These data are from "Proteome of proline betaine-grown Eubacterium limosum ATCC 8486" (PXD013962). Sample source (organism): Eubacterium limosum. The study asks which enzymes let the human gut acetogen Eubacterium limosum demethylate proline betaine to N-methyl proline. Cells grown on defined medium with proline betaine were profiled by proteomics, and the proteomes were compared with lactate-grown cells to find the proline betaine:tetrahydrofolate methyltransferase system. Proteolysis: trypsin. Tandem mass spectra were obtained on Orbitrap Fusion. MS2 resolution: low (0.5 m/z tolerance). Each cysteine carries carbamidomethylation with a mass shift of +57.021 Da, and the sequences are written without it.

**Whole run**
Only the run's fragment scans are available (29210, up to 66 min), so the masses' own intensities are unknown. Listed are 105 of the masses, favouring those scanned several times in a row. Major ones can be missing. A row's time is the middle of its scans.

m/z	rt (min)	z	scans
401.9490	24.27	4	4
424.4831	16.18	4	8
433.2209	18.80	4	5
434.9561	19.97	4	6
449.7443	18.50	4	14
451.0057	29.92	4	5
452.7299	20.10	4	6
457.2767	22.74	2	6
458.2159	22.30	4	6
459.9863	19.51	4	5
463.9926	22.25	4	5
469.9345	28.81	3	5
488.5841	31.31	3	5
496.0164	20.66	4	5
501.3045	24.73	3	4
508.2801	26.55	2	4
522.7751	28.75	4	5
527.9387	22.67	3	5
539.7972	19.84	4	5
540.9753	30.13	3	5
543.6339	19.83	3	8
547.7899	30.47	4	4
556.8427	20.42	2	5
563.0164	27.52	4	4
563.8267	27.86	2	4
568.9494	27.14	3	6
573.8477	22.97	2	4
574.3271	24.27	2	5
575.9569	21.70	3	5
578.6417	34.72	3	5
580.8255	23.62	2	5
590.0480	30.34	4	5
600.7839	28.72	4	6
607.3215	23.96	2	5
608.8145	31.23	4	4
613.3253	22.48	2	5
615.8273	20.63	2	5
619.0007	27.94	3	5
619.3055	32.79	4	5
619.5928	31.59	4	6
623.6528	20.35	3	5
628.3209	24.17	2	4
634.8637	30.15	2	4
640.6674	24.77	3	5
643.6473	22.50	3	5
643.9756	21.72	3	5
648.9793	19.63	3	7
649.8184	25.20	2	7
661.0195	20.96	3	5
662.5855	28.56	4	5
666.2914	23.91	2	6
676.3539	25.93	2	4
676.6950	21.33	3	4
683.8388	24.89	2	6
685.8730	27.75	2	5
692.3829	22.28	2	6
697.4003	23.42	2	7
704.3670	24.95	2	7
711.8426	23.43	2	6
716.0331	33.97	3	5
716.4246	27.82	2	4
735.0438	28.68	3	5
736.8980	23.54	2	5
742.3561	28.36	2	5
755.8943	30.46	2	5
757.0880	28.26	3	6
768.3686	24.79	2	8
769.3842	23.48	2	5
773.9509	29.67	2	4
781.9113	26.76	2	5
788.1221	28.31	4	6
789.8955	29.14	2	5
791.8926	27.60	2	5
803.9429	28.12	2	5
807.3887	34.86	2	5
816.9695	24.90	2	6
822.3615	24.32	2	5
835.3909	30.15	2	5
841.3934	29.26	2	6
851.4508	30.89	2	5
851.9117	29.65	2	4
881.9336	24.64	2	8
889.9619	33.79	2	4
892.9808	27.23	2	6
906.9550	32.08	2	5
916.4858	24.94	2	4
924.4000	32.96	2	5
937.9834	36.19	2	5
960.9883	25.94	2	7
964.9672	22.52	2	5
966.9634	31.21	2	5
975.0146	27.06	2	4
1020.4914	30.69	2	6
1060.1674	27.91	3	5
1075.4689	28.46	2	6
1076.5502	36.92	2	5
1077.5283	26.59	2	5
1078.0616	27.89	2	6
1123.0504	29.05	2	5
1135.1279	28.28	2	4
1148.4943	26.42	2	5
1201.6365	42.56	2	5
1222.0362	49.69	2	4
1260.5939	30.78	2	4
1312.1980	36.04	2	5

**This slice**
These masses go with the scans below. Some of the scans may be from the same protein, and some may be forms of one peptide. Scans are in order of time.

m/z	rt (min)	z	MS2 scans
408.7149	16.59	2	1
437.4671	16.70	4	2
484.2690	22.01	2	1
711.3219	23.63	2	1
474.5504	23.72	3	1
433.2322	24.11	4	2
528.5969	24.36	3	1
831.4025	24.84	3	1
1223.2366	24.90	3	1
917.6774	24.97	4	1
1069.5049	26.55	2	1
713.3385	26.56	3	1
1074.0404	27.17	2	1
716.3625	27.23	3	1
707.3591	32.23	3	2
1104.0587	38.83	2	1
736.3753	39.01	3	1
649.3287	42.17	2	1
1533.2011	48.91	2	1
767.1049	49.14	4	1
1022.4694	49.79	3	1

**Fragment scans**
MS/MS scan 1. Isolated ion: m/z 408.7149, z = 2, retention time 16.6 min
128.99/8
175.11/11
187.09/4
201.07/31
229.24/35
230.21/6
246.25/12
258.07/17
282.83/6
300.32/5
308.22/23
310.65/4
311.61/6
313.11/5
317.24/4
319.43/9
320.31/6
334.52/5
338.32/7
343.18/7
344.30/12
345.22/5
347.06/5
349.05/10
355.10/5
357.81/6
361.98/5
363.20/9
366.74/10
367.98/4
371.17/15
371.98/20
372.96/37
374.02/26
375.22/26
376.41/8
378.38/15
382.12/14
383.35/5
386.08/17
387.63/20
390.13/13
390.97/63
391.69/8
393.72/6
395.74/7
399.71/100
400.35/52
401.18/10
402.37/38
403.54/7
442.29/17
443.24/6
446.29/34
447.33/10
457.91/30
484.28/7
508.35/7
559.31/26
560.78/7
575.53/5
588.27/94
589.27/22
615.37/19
Putative peptide: AGELAEAR
Certainty: strong
Runners-up: none in contention
Labelled peaks:
128.99: b2
175.11: y1
246.25: y2
258.07: b3
343.18: a4
371.17: b4
375.22: y3
376.41: y3 13C
399.71: precursor-H2O^2
442.29: b5
443.24: b5 13C
446.29: y4
447.33: y4 13C
559.31: y5

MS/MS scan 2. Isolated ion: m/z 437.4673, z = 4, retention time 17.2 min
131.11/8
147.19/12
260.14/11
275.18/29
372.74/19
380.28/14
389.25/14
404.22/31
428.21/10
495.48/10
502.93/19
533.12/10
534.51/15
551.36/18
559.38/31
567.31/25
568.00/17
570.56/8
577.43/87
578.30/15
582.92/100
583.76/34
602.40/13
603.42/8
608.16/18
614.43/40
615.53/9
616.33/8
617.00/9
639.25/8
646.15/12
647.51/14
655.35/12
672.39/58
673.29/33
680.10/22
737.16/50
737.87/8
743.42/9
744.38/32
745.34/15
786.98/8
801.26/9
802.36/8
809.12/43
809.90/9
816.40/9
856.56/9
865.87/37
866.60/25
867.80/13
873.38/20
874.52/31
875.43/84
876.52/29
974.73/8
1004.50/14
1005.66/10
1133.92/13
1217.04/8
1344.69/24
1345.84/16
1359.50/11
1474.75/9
Putative peptide: none found

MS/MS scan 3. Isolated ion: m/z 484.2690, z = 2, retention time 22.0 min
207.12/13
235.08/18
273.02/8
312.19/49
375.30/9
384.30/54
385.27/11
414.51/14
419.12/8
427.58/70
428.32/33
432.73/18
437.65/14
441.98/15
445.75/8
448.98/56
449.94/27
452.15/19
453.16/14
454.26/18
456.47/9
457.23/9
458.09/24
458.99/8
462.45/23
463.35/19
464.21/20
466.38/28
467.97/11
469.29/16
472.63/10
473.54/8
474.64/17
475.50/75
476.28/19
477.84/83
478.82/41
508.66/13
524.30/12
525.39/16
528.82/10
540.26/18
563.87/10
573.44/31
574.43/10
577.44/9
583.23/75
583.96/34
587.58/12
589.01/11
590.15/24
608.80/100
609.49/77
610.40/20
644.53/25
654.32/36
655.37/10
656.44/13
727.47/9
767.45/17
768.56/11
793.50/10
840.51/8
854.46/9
Putative peptide: ISLNLDHR
Certainty: very strong
Runners-up: none in contention
Labelled peaks:
312.19: y2
384.30: y6^2
428.32: b4
475.50: precursor-H2O^2
524.30: b5-NH3
540.26: y4
654.32: y5
655.37: y5 13C
656.44: b6
767.45: y6
793.50: b7
854.46: y7

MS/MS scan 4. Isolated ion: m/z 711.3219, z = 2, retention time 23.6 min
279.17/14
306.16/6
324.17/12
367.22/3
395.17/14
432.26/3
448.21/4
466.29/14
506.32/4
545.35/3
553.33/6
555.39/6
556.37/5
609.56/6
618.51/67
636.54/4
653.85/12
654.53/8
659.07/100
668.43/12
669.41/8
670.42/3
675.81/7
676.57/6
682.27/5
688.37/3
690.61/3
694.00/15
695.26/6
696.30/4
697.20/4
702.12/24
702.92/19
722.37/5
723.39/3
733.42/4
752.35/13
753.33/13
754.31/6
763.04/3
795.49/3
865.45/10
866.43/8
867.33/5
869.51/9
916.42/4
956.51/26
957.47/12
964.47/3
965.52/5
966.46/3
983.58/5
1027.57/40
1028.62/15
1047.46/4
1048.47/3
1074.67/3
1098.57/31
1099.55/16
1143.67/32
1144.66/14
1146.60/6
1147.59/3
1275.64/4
Putative peptide: DAHAASFSEMVEK
Certainty: very strong
Runners-up: none in contention
Labelled peaks:
306.16: b3-H2O
324.17: b3
367.22: a4
395.17: b4
448.21: b5-H2O
466.29: b5
506.32: y4
553.33: b6
618.51: y11^2
653.85: y12^2
682.27: b7-H2O
722.37: y6
723.39: y6 13C
869.51: y7
916.42: b9
956.51: y8
957.47: y8 13C
1027.57: y9
1028.62: y9 13C
1047.46: b10
1048.47: b10 13C
1098.57: y10
1099.55: y10 13C
1146.60: b11
1147.59: b11 13C
1275.64: b12

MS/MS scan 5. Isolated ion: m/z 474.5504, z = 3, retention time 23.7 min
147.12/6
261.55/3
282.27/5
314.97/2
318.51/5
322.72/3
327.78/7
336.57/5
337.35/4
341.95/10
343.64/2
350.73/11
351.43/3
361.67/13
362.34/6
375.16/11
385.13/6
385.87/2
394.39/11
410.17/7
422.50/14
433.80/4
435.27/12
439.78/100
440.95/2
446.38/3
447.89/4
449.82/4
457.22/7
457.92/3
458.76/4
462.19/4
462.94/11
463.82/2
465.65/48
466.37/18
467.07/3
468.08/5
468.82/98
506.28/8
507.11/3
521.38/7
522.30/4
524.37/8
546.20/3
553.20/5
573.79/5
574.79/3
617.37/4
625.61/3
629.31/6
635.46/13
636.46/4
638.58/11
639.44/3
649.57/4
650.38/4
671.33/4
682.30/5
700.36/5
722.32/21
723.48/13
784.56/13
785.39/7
Same neutral mass as scan 4, at another charge and at about the same time. Shared peaks include scan 4's b5, b6, y4 and y6.
Putative peptide: DAHAASFSEMVEK
Certainty: very strong
Runners-up: none in contention
Labelled peaks:
147.12: y1
341.95: b7-H2O^2
350.73: b7^2
361.67: y6^2
375.16: y3
394.39: b8^2
435.27: y7^2
466.37: b5
468.82: precursor-H2O^3
506.28: y4
507.11: y4 13C
524.37: b10^2
553.20: b6
635.46: y5
636.46: y5 13C
638.58: b12^2
700.36: b7
722.32: y6
723.48: y6 13C

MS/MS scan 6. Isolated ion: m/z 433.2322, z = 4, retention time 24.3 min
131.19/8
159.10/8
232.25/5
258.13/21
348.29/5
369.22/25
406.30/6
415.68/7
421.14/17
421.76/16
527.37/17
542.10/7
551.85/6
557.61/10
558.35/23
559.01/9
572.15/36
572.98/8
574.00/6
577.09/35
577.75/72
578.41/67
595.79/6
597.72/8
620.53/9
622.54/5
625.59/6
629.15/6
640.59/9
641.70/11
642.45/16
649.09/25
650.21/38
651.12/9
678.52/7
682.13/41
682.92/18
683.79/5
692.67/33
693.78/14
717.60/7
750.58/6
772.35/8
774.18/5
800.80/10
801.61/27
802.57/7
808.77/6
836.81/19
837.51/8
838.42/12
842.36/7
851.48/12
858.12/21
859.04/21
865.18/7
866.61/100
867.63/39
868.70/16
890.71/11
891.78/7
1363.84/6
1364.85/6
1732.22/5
Putative peptide: none found

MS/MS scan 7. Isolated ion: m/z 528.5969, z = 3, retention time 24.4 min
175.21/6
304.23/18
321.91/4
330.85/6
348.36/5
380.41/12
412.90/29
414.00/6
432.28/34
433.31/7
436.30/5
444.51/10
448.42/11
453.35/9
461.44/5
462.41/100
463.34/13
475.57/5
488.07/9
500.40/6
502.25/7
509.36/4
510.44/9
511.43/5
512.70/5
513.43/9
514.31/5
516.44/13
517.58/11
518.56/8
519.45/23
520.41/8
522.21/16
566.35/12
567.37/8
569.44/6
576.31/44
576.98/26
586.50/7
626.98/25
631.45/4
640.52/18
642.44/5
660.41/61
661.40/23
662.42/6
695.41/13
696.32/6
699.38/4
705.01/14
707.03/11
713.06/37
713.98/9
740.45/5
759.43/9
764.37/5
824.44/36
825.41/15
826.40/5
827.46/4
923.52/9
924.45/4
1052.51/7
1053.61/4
Putative peptide: HESVIEEVEVQER picked at isotope +1
Certainty: very strong
Runners-up: none in contention
Labelled peaks:
175.21: y1
304.23: y2
330.85: y5^2
348.36: b6^2
380.41: y6^2
412.90: b7^2
432.28: y3
433.31: y3 13C
453.35: b4 or b8-H2O^2
462.41: b8^2
509.36: y8^2
566.35: b5
576.31: b10^2
631.45: b11-H2O^2
640.52: b11^2
642.44: y5-H2O
660.41: y5
661.40: y5 13C
695.41: b6
696.32: b6 13C
705.01: b12^2
759.43: y6
824.44: b7
825.41: b7 13C
923.52: b8
924.45: b8 13C
1052.51: b9
1053.61: b9 13C

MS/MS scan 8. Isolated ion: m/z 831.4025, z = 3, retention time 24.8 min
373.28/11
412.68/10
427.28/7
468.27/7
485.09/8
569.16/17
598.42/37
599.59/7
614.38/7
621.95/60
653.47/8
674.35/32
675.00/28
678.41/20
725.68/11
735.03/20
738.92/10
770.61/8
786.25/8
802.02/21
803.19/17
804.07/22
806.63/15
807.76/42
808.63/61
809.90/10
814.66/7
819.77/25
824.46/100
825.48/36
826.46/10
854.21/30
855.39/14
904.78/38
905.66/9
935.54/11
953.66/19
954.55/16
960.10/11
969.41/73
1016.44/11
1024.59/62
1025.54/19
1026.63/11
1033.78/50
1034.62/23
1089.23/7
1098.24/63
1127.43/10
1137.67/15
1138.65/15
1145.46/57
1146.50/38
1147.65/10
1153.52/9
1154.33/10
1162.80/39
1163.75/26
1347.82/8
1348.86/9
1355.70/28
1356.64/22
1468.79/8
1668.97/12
Putative peptide: APEEEETTEEPILAEPEPKPEK
Certainty: very strong
Runners-up: none in contention
Labelled peaks:
373.28: y3
412.68: y7^2
427.28: b4
468.27: y8-H2O^2
598.42: y5
599.59: y5 13C
621.95: b11^2
674.35: y12^2
678.41: b12^2
735.03: b13^2
738.92: y13^2
770.61: b14^2
786.25: b7
807.76: y21^3
824.46: y7
825.48: y7 13C
854.21: y15^2
904.78: y16^2
935.54: y8-H2O
953.66: y8
960.10: y17-H2O^2
969.41: y17^2
1016.44: b9
1024.59: y9
1025.54: y9 13C
1033.78: y18^2
1089.23: y19-H2O^2
1098.24: y19^2
1127.43: b10-H2O
1137.67: y10
1145.46: b10
1146.50: b10 13C
1162.80: y20^2
1347.82: y12
1355.70: b12
1356.64: b12 13C
1468.79: b13

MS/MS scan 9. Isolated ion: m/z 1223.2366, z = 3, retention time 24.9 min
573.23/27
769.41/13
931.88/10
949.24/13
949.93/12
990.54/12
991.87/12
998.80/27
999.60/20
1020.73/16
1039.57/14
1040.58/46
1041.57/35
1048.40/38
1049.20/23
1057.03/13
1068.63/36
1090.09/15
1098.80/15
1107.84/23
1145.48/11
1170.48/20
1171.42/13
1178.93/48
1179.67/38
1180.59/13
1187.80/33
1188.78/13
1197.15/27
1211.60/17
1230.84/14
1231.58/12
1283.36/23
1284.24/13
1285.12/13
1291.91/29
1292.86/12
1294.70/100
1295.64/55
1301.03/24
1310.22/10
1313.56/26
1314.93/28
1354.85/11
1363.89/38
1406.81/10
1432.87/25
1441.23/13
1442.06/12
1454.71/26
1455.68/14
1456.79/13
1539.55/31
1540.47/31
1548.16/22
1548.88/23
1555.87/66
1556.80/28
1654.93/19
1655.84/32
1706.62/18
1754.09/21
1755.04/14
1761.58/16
Putative peptide: QKEQSEPDNRDEEESIVVTCPEPTTPVPEEAK
Certainty: strong
Runners-up: none in contention
Labelled peaks:
573.23: y5
769.41: y7
1057.03: b18^2
1068.63: y10
1107.84: b19^2
1187.80: b20^2
1294.70: y12
1295.64: y12 13C
1301.03: b22^2
1354.85: y24-H2O^2
1363.89: y24^2
1441.23: b25-H2O^2
1454.71: y13
1455.68: y13 13C
1548.16: b27^2
1555.87: y14
1556.80: y14 13C
1654.93: y15
1706.62: y30^2
1754.09: y16
1755.04: y16 13C
1761.58: b31^2 or y31-H2O^2

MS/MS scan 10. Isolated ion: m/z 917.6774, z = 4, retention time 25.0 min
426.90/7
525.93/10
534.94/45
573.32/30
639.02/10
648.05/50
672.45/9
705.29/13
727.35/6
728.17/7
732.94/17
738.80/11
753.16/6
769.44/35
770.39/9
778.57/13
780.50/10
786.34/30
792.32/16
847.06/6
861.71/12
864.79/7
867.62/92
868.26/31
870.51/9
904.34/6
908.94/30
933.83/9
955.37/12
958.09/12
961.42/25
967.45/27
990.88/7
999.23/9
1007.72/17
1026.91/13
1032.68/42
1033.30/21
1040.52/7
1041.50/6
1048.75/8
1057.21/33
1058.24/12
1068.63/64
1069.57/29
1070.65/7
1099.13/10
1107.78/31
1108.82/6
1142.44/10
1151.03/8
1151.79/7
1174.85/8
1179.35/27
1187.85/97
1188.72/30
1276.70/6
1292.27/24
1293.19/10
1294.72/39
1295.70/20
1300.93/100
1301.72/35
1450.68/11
The same neutral mass as scan 9, in a different charge state and at about the same time. Shared peaks include scan 9's b18^2, b19^2, b20^2, b22^2, y5, y7, y10 and y12.
Putative peptide: QKEQSEPDNRDEEESIVVTCPEPTTPVPEEAK
Certainty: strong
Runners-up: none in contention
Labelled peaks:
534.94: y10^2
573.32: y5
648.05: y12^2
672.45: y6
705.29: b18^3
728.17: y13^2
738.80: b19^3
769.44: y7
770.39: y7 13C
778.57: y14^2
792.32: b20^3
867.62: b22^3
870.51: y8
933.83: y17^2 or b24^3
958.09: b16^2
967.45: b25^3
1007.72: b17^2
1032.68: b27^3
1057.21: b18^2
1068.63: y10
1069.57: y10 13C
1107.78: b19^2
1151.03: b30^3
1174.85: b31^3 or y31-H2O^3
1187.85: b20^2
1276.70: y12-H2O
1294.72: y12
1295.70: y12 13C
1300.93: b22^2

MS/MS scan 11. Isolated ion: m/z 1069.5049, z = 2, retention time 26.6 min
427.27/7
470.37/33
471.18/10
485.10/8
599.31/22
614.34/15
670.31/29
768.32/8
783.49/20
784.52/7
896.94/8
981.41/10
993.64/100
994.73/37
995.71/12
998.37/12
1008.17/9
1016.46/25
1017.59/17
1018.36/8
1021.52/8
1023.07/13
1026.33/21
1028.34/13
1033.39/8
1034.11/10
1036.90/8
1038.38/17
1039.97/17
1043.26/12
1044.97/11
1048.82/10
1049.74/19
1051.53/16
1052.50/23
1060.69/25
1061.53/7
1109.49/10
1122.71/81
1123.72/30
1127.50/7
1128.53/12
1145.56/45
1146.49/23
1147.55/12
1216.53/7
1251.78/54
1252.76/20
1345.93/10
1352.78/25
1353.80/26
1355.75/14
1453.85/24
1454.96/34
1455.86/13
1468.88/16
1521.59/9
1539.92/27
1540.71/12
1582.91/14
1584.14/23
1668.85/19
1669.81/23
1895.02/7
Relative to scan 8, this peptide measures about 354.19 Da lighter. Recurring here: that scan's b4, b9, b10, b12 and b13. Shifted by that mass: that scan's y7 to 470.37 (y4 here), y8 to 599.31 (y5 here), y9 to 670.31 (y6 here), y10 to 783.49 (y7 here), y12 to 993.64 (y9 here).
Putative peptide: APEEEETTEEPILAEPEPK
Certainty: very strong
Runners-up: none in contention
Labelled peaks:
427.27: b4
470.37: y4
471.18: y4 13C
599.31: y5
670.31: y6
768.32: b7-H2O
783.49: y7
784.52: y7 13C
993.64: y9
994.73: y9 13C
1016.46: b9
1017.59: b9 13C
1034.11: y18^2
1060.69: precursor-H2O^2
1122.71: y10
1123.72: y10 13C
1127.50: b10-H2O
1145.56: b10
1146.49: b10 13C
1251.78: y11
1252.76: y11 13C
1352.78: y12
1353.80: y12 13C
1355.75: b12
1453.85: y13
1468.88: b13
1539.92: b14
1582.91: y14
1668.85: b15
1669.81: b15 13C
1895.02: b17

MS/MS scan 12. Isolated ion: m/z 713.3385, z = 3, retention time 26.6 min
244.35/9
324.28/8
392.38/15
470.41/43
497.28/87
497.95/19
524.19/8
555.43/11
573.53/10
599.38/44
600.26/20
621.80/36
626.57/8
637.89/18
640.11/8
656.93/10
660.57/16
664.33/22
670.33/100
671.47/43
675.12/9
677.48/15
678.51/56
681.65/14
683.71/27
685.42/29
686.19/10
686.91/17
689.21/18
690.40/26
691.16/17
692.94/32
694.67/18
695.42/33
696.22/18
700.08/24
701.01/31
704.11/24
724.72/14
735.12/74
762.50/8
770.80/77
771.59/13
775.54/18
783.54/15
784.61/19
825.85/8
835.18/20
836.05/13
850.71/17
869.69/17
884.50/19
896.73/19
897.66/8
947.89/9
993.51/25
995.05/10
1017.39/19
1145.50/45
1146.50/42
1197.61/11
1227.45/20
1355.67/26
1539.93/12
Same neutral mass as scan 11, in a different charge state and at about the same time. Recurring here: scan 11's b10, b12, b14, y4, y5, y6, y7 and y9.
Putative peptide: APEEEETTEEPILAEPEPK
Certainty: very strong
Runners-up: none in contention
Labelled peaks:
244.35: y2
392.38: y7^2
470.41: y4
497.28: y9^2
573.53: b10^2
599.38: y5
600.26: y5 13C
621.80: b11^2
626.57: y11^2
670.33: y6
671.47: y6 13C
678.51: b12^2
685.42: b6
735.12: b13^2
770.80: b14^2
783.54: y7
825.85: b15-H2O^2
835.18: b15^2
896.73: y8
897.66: y8 13C
947.89: b17^2
993.51: y9
1145.50: b10
1355.67: b12
1539.93: b14

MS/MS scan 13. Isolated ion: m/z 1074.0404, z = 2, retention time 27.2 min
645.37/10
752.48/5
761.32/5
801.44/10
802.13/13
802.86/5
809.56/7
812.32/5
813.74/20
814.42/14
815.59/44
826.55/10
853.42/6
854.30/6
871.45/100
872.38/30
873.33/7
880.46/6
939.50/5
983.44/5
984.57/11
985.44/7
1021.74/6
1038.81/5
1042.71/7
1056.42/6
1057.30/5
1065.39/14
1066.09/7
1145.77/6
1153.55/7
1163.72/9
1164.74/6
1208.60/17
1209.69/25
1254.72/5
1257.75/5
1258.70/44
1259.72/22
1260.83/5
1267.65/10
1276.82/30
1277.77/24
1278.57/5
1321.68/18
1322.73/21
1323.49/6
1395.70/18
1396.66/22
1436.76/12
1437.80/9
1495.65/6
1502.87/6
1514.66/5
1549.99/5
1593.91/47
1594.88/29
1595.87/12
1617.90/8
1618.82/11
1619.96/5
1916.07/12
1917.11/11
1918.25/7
Putative peptide: IAAVENIDIHSIPEGSGPDGR
Certainty: strong
Runners-up: none in contention
Labelled peaks:
645.37: y7
809.56: b8-NH3
826.55: b8
853.42: y9-H2O
871.45: y9
872.38: y9 13C
939.50: b9
984.57: y10
985.44: y10 13C
1065.39: precursor-H2O^2
1145.77: b11-H2O
1163.72: b11
1164.74: b11 13C
1208.60: y12
1258.70: b12-H2O
1276.82: b12
1277.77: b12 13C
1321.68: y13
1436.76: y14
1437.80: y14 13C
1502.87: b14
1916.07: b19
1917.11: b19 13C

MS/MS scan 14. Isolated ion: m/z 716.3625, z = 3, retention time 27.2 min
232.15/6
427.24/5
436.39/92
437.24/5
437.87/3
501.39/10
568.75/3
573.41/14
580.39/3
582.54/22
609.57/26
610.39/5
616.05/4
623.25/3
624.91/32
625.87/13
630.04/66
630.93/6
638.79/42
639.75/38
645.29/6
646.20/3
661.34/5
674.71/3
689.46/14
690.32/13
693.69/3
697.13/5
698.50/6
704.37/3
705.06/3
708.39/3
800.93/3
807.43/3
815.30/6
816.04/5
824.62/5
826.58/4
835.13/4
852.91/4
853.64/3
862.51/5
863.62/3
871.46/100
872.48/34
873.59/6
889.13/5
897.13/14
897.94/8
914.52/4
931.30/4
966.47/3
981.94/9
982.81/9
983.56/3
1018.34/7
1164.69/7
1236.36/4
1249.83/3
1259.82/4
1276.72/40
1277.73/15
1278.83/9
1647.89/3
Same neutral mass as scan 13, in a different charge state and at about the same time. Shared peaks include scan 13's b8, b12, y7 and y9.
Putative peptide: IAAVENIDIHSIPEGSGPDGR
Certainty: strong
Runners-up: none in contention
Labelled peaks:
232.15: y2
436.39: y9^2
501.39: y5
573.41: b11-H2O^2
580.39: b6-H2O
582.54: b11^2
630.04: b12-H2O^2
638.79: b12^2
645.29: y7
646.20: y7 13C
661.34: y13^2
826.58: b8
871.46: y9
872.48: y9 13C
897.13: y17^2
966.47: y10-H2O
981.94: y19^2
1276.72: b12
1277.73: b12 13C

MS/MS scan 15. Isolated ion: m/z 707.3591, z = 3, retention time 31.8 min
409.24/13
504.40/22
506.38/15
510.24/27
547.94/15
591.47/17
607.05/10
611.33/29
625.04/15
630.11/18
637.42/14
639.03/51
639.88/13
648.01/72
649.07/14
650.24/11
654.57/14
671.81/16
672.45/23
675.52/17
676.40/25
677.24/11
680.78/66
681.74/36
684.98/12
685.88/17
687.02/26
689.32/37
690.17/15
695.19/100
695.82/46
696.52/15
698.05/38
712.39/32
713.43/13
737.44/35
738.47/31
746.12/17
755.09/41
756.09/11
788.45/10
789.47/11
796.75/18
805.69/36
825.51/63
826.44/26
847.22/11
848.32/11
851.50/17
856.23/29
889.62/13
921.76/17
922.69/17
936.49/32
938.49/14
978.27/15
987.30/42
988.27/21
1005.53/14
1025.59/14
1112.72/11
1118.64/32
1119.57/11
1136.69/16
Putative peptide: none found

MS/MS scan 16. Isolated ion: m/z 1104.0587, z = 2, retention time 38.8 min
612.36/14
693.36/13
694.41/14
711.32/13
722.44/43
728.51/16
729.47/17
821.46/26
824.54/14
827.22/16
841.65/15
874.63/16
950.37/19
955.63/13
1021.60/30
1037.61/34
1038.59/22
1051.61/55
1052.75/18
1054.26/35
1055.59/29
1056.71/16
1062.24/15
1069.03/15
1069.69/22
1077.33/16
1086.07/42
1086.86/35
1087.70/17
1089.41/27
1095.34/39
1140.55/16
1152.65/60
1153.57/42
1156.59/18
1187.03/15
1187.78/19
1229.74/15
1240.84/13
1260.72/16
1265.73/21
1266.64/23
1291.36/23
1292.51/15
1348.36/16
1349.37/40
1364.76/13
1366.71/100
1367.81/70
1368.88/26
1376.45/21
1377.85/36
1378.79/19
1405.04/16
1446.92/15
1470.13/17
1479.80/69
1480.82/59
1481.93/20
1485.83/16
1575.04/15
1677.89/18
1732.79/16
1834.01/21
Putative peptide: SNLENAVITLTTEVDMTEVK
Certainty: strong
Runners-up: none in contention
Labelled peaks:
612.36: b6-NH3
711.32: b7-NH3
722.44: y6
728.51: b7
821.46: y7
824.54: b8-NH3
950.37: y8
1037.61: b10-H2O
1051.61: y9
1052.75: y9 13C
1055.59: b10
1056.71: b10 13C
1095.34: precursor-H2O^2
1152.65: y10
1153.57: y10 13C
1156.59: b11
1229.74: a12
1265.73: y11
1366.71: y12
1367.81: y12 13C
1479.80: y13
1480.82: y13 13C
1485.83: b14

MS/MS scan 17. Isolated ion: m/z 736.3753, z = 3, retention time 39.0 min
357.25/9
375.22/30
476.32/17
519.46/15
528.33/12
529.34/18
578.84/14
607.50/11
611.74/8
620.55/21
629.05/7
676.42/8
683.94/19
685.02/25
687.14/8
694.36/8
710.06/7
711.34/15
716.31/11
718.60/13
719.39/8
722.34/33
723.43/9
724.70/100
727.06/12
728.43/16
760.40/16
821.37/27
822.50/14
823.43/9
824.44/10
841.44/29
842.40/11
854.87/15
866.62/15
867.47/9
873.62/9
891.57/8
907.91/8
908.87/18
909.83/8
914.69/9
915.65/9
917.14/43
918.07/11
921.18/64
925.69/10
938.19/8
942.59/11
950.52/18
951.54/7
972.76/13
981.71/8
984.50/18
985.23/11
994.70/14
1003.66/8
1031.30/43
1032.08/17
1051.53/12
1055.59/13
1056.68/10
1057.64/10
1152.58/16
Same neutral mass as scan 16, at another charge and at about the same time. Shared peaks include that scan's b7, b10, y6, y7, y8, y9 and y10.
Putative peptide: SNLENAVITLTTEVDMTEVK
Certainty: very strong
Runners-up: none in contention
Labelled peaks:
357.25: y3-H2O
375.22: y3
476.32: y4
519.46: b10-H2O^2
528.33: b10^2
578.84: b11^2
620.55: b12-H2O^2
683.94: y12^2
685.02: b13-H2O^2
711.34: b7-NH3
722.34: y6
723.43: y6 13C
728.43: b7
821.37: y7
822.50: y7 13C
824.44: b8-NH3
841.44: b8
842.40: b8 13C
866.62: b16^2
917.14: b17^2
938.19: y17-H2O^2
942.59: b9
950.52: y8
951.54: y8 13C
981.71: b18^2
1003.66: y18^2
1031.30: b19^2
1051.53: y9
1055.59: b10
1056.68: b10 13C
1152.58: y10

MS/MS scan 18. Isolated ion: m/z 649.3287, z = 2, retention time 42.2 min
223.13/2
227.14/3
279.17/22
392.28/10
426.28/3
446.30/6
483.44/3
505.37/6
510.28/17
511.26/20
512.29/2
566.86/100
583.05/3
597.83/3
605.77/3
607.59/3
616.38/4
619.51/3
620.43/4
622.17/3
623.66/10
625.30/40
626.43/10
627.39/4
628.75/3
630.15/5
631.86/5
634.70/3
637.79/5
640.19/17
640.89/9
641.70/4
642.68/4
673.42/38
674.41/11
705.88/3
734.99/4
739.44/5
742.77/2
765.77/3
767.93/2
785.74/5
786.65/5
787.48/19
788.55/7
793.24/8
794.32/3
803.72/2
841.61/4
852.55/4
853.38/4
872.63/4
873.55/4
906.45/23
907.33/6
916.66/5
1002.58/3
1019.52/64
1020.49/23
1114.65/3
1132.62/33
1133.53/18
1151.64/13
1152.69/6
Putative peptide: SYMENPALLLF
Certainty: very strong
Runners-up: none in contention
Labelled peaks:
223.13: a2
279.17: y2
392.28: y3
505.37: y4
511.26: b4
512.29: b4 13C
625.30: b5
626.43: b5 13C
640.19: precursor-H2O^2
673.42: y6
674.41: y6 13C
787.48: y7
788.55: y7 13C
793.24: b7
794.32: b7 13C
906.45: b8
907.33: b8 13C
916.66: y8
1002.58: b9-NH3
1019.52: b9
1020.49: b9 13C
1114.65: b10-H2O
1132.62: b10
1133.53: b10 13C

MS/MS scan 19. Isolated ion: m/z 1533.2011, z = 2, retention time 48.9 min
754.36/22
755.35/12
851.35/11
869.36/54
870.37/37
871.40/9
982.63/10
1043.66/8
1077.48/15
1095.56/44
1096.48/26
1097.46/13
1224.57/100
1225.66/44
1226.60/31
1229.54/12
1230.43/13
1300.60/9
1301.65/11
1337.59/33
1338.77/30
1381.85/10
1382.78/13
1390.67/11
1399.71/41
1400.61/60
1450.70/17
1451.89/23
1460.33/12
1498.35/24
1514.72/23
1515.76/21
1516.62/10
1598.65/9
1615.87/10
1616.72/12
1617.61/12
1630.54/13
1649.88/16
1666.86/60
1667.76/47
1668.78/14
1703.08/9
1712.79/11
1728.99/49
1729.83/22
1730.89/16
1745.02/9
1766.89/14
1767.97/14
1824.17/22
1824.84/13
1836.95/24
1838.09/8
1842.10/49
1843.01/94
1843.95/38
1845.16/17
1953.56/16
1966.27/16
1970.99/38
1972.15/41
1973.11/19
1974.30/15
Putative peptide: VAVSAEGDDEQQAVDTLIELIDSGFGEEE
Certainty: strong
Runners-up: none in contention
Labelled peaks:
754.36: y7
755.35: y7 13C
851.35: y8-H2O
869.36: y8
870.37: y8 13C
1077.48: y10-H2O
1095.56: y10
1096.48: y10 13C
1224.57: y11
1225.66: y11 13C
1229.54: b12
1300.60: b13
1337.59: y12
1338.77: y12 13C
1399.71: b14
1450.70: y13
1514.72: b15
1515.76: b15 13C
1598.65: b16-NH3
1615.87: b16
1616.72: b16 13C
1666.86: y15
1667.76: y15 13C
1728.99: b17
1729.83: b17 13C
1824.84: b18-NH3
1836.95: y17
1838.09: y17 13C
1970.99: b19
1972.15: b19 13C

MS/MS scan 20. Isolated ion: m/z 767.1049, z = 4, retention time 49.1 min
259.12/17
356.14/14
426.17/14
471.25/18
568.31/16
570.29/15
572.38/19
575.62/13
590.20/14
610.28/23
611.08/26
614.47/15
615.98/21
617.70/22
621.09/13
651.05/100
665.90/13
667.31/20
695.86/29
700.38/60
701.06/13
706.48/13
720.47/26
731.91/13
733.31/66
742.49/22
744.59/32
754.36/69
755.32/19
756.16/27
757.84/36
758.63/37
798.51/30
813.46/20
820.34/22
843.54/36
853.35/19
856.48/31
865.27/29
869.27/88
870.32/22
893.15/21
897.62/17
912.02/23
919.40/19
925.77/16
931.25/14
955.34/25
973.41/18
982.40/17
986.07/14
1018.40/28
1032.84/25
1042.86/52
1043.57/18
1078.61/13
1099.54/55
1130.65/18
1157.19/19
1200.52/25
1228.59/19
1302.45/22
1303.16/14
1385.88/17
Putative peptide: VAVSAEGDDEQQAVDTLIELIDSGFGEEE
Certainty: strong
Runners-up: none in contention
Labelled peaks:
259.12: y2-H2O
610.28: y5
614.47: b7
651.05: b13^2
667.31: y6
700.38: b14^2
754.36: y7
755.32: y7 13C
757.84: b15^2
865.27: b17^2
869.27: y8
870.32: y8 13C
955.34: b10-H2O
973.41: b10
982.40: y9
986.07: b19^2
1042.86: b20^2
1099.54: b21^2
1200.52: b23^2
1228.59: b24^2
1302.45: b25^2

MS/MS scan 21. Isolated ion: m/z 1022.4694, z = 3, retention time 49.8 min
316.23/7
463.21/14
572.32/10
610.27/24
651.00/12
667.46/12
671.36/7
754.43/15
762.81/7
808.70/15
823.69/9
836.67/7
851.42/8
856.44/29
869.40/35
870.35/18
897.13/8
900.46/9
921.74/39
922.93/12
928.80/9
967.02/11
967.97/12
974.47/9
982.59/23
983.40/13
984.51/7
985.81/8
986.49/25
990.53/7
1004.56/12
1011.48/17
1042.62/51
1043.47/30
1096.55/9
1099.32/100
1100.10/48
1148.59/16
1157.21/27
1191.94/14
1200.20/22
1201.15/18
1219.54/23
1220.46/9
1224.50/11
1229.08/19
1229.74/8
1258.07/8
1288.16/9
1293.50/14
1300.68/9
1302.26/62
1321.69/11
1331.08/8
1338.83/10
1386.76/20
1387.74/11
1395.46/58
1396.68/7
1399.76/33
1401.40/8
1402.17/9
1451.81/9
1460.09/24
Same neutral mass as scan 19, at another charge. Shared peaks include scan 19's b12, b13, b14, y7, y8 and y11.
Putative peptide: VAVSAEGDDEQQAVDTLIELIDSGFGEEE
Certainty: strong
Runners-up: none in contention
Labelled peaks:
463.21: y4
610.27: y5
667.46: y6
754.43: y7
808.70: b16^2
851.42: y8-H2O
869.40: y8
870.35: y8 13C
921.74: b18^2
982.59: y9
983.40: y9 13C
1042.62: b20^2
1099.32: b21^2
1200.20: b23^2
1224.50: y11
1229.08: b24^2
1229.74: b12
1293.50: b25-H2O^2
1300.68: b13
1302.26: b25^2
1321.69: b26-H2O^2
1331.08: b26^2
1395.46: b27^2
1399.76: b14
1460.09: b28^2

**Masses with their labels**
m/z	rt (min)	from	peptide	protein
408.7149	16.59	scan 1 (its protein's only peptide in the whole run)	AGELAEAR	Thermophilic serine proteinase (A0A6N3E3R6) (rests on one peptide)
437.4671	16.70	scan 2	unknown	-
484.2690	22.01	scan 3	ISLNLDHR	Dihydrolipoamide acetyltransferase component of pyruvate dehydrogenase complex (A0AAC9W3U6)
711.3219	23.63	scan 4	DAHAASFSEMVEK	Dihydrolipoamide acetyltransferase component of pyruvate dehydrogenase complex (A0AAC9W3U6)
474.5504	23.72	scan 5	DAHAASFSEMVEK	Dihydrolipoamide acetyltransferase component of pyruvate dehydrogenase complex (A0AAC9W3U6)
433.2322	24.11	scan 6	unknown	-
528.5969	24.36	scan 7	HESVIEEVEVQER picked at isotope +1	Dihydrolipoamide acetyltransferase component of pyruvate dehydrogenase complex (A0AAC9W3U6)
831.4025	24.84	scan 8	APEEEETTEEPILAEPEPKPEK	Dihydrolipoamide acetyltransferase component of pyruvate dehydrogenase complex (A0AAC9W3U6)
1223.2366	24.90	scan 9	QKEQSEPDNRDEEESIVVTCPEPTTPVPEEAK	Dihydrolipoamide acetyltransferase component of pyruvate dehydrogenase complex (A0AAC9W3U6)
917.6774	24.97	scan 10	QKEQSEPDNRDEEESIVVTCPEPTTPVPEEAK	Dihydrolipoamide acetyltransferase component of pyruvate dehydrogenase complex (A0AAC9W3U6)
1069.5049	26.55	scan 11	APEEEETTEEPILAEPEPK	Dihydrolipoamide acetyltransferase component of pyruvate dehydrogenase complex (A0AAC9W3U6)
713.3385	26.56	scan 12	APEEEETTEEPILAEPEPK	Dihydrolipoamide acetyltransferase component of pyruvate dehydrogenase complex (A0AAC9W3U6)
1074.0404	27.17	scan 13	IAAVENIDIHSIPEGSGPDGR	Dihydrolipoamide acetyltransferase component of pyruvate dehydrogenase complex (A0AAC9W3U6)
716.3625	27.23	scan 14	IAAVENIDIHSIPEGSGPDGR	Dihydrolipoamide acetyltransferase component of pyruvate dehydrogenase complex (A0AAC9W3U6)
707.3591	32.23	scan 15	unknown	-
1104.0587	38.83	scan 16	SNLENAVITLTTEVDMTEVK	Dihydrolipoamide acetyltransferase component of pyruvate dehydrogenase complex (A0AAC9W3U6)
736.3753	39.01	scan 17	SNLENAVITLTTEVDMTEVK	Dihydrolipoamide acetyltransferase component of pyruvate dehydrogenase complex (A0AAC9W3U6)
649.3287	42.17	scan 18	SYMENPALLLF	Dihydrolipoamide acetyltransferase component of pyruvate dehydrogenase complex (A0AAC9W3U6)
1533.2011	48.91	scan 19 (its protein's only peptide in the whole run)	VAVSAEGDDEQQAVDTLIELIDSGFGEEE	Phosphocarrier protein HPr (A0AAC9W282) (rests on one peptide)
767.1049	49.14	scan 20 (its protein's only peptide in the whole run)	VAVSAEGDDEQQAVDTLIELIDSGFGEEE	Phosphocarrier protein HPr (A0AAC9W282) (rests on one peptide)
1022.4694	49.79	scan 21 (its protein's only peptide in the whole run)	VAVSAEGDDEQQAVDTLIELIDSGFGEEE	Phosphocarrier protein HPr (A0AAC9W282) (rests on one peptide)

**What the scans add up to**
- Scans 3, 4, 5, 7, 8, 9, 10, 11, 12, 13, 14, 16, 17 and 18: 9 peptides of Dihydrolipoamide acetyltransferase component of pyruvate dehydrogenase complex (B2M23_13210, A0AAC9W3U6). These scans cover residues 285-305, 322-388, 417-436, 508-520, 592-599 and 615-625 of its 625 residues.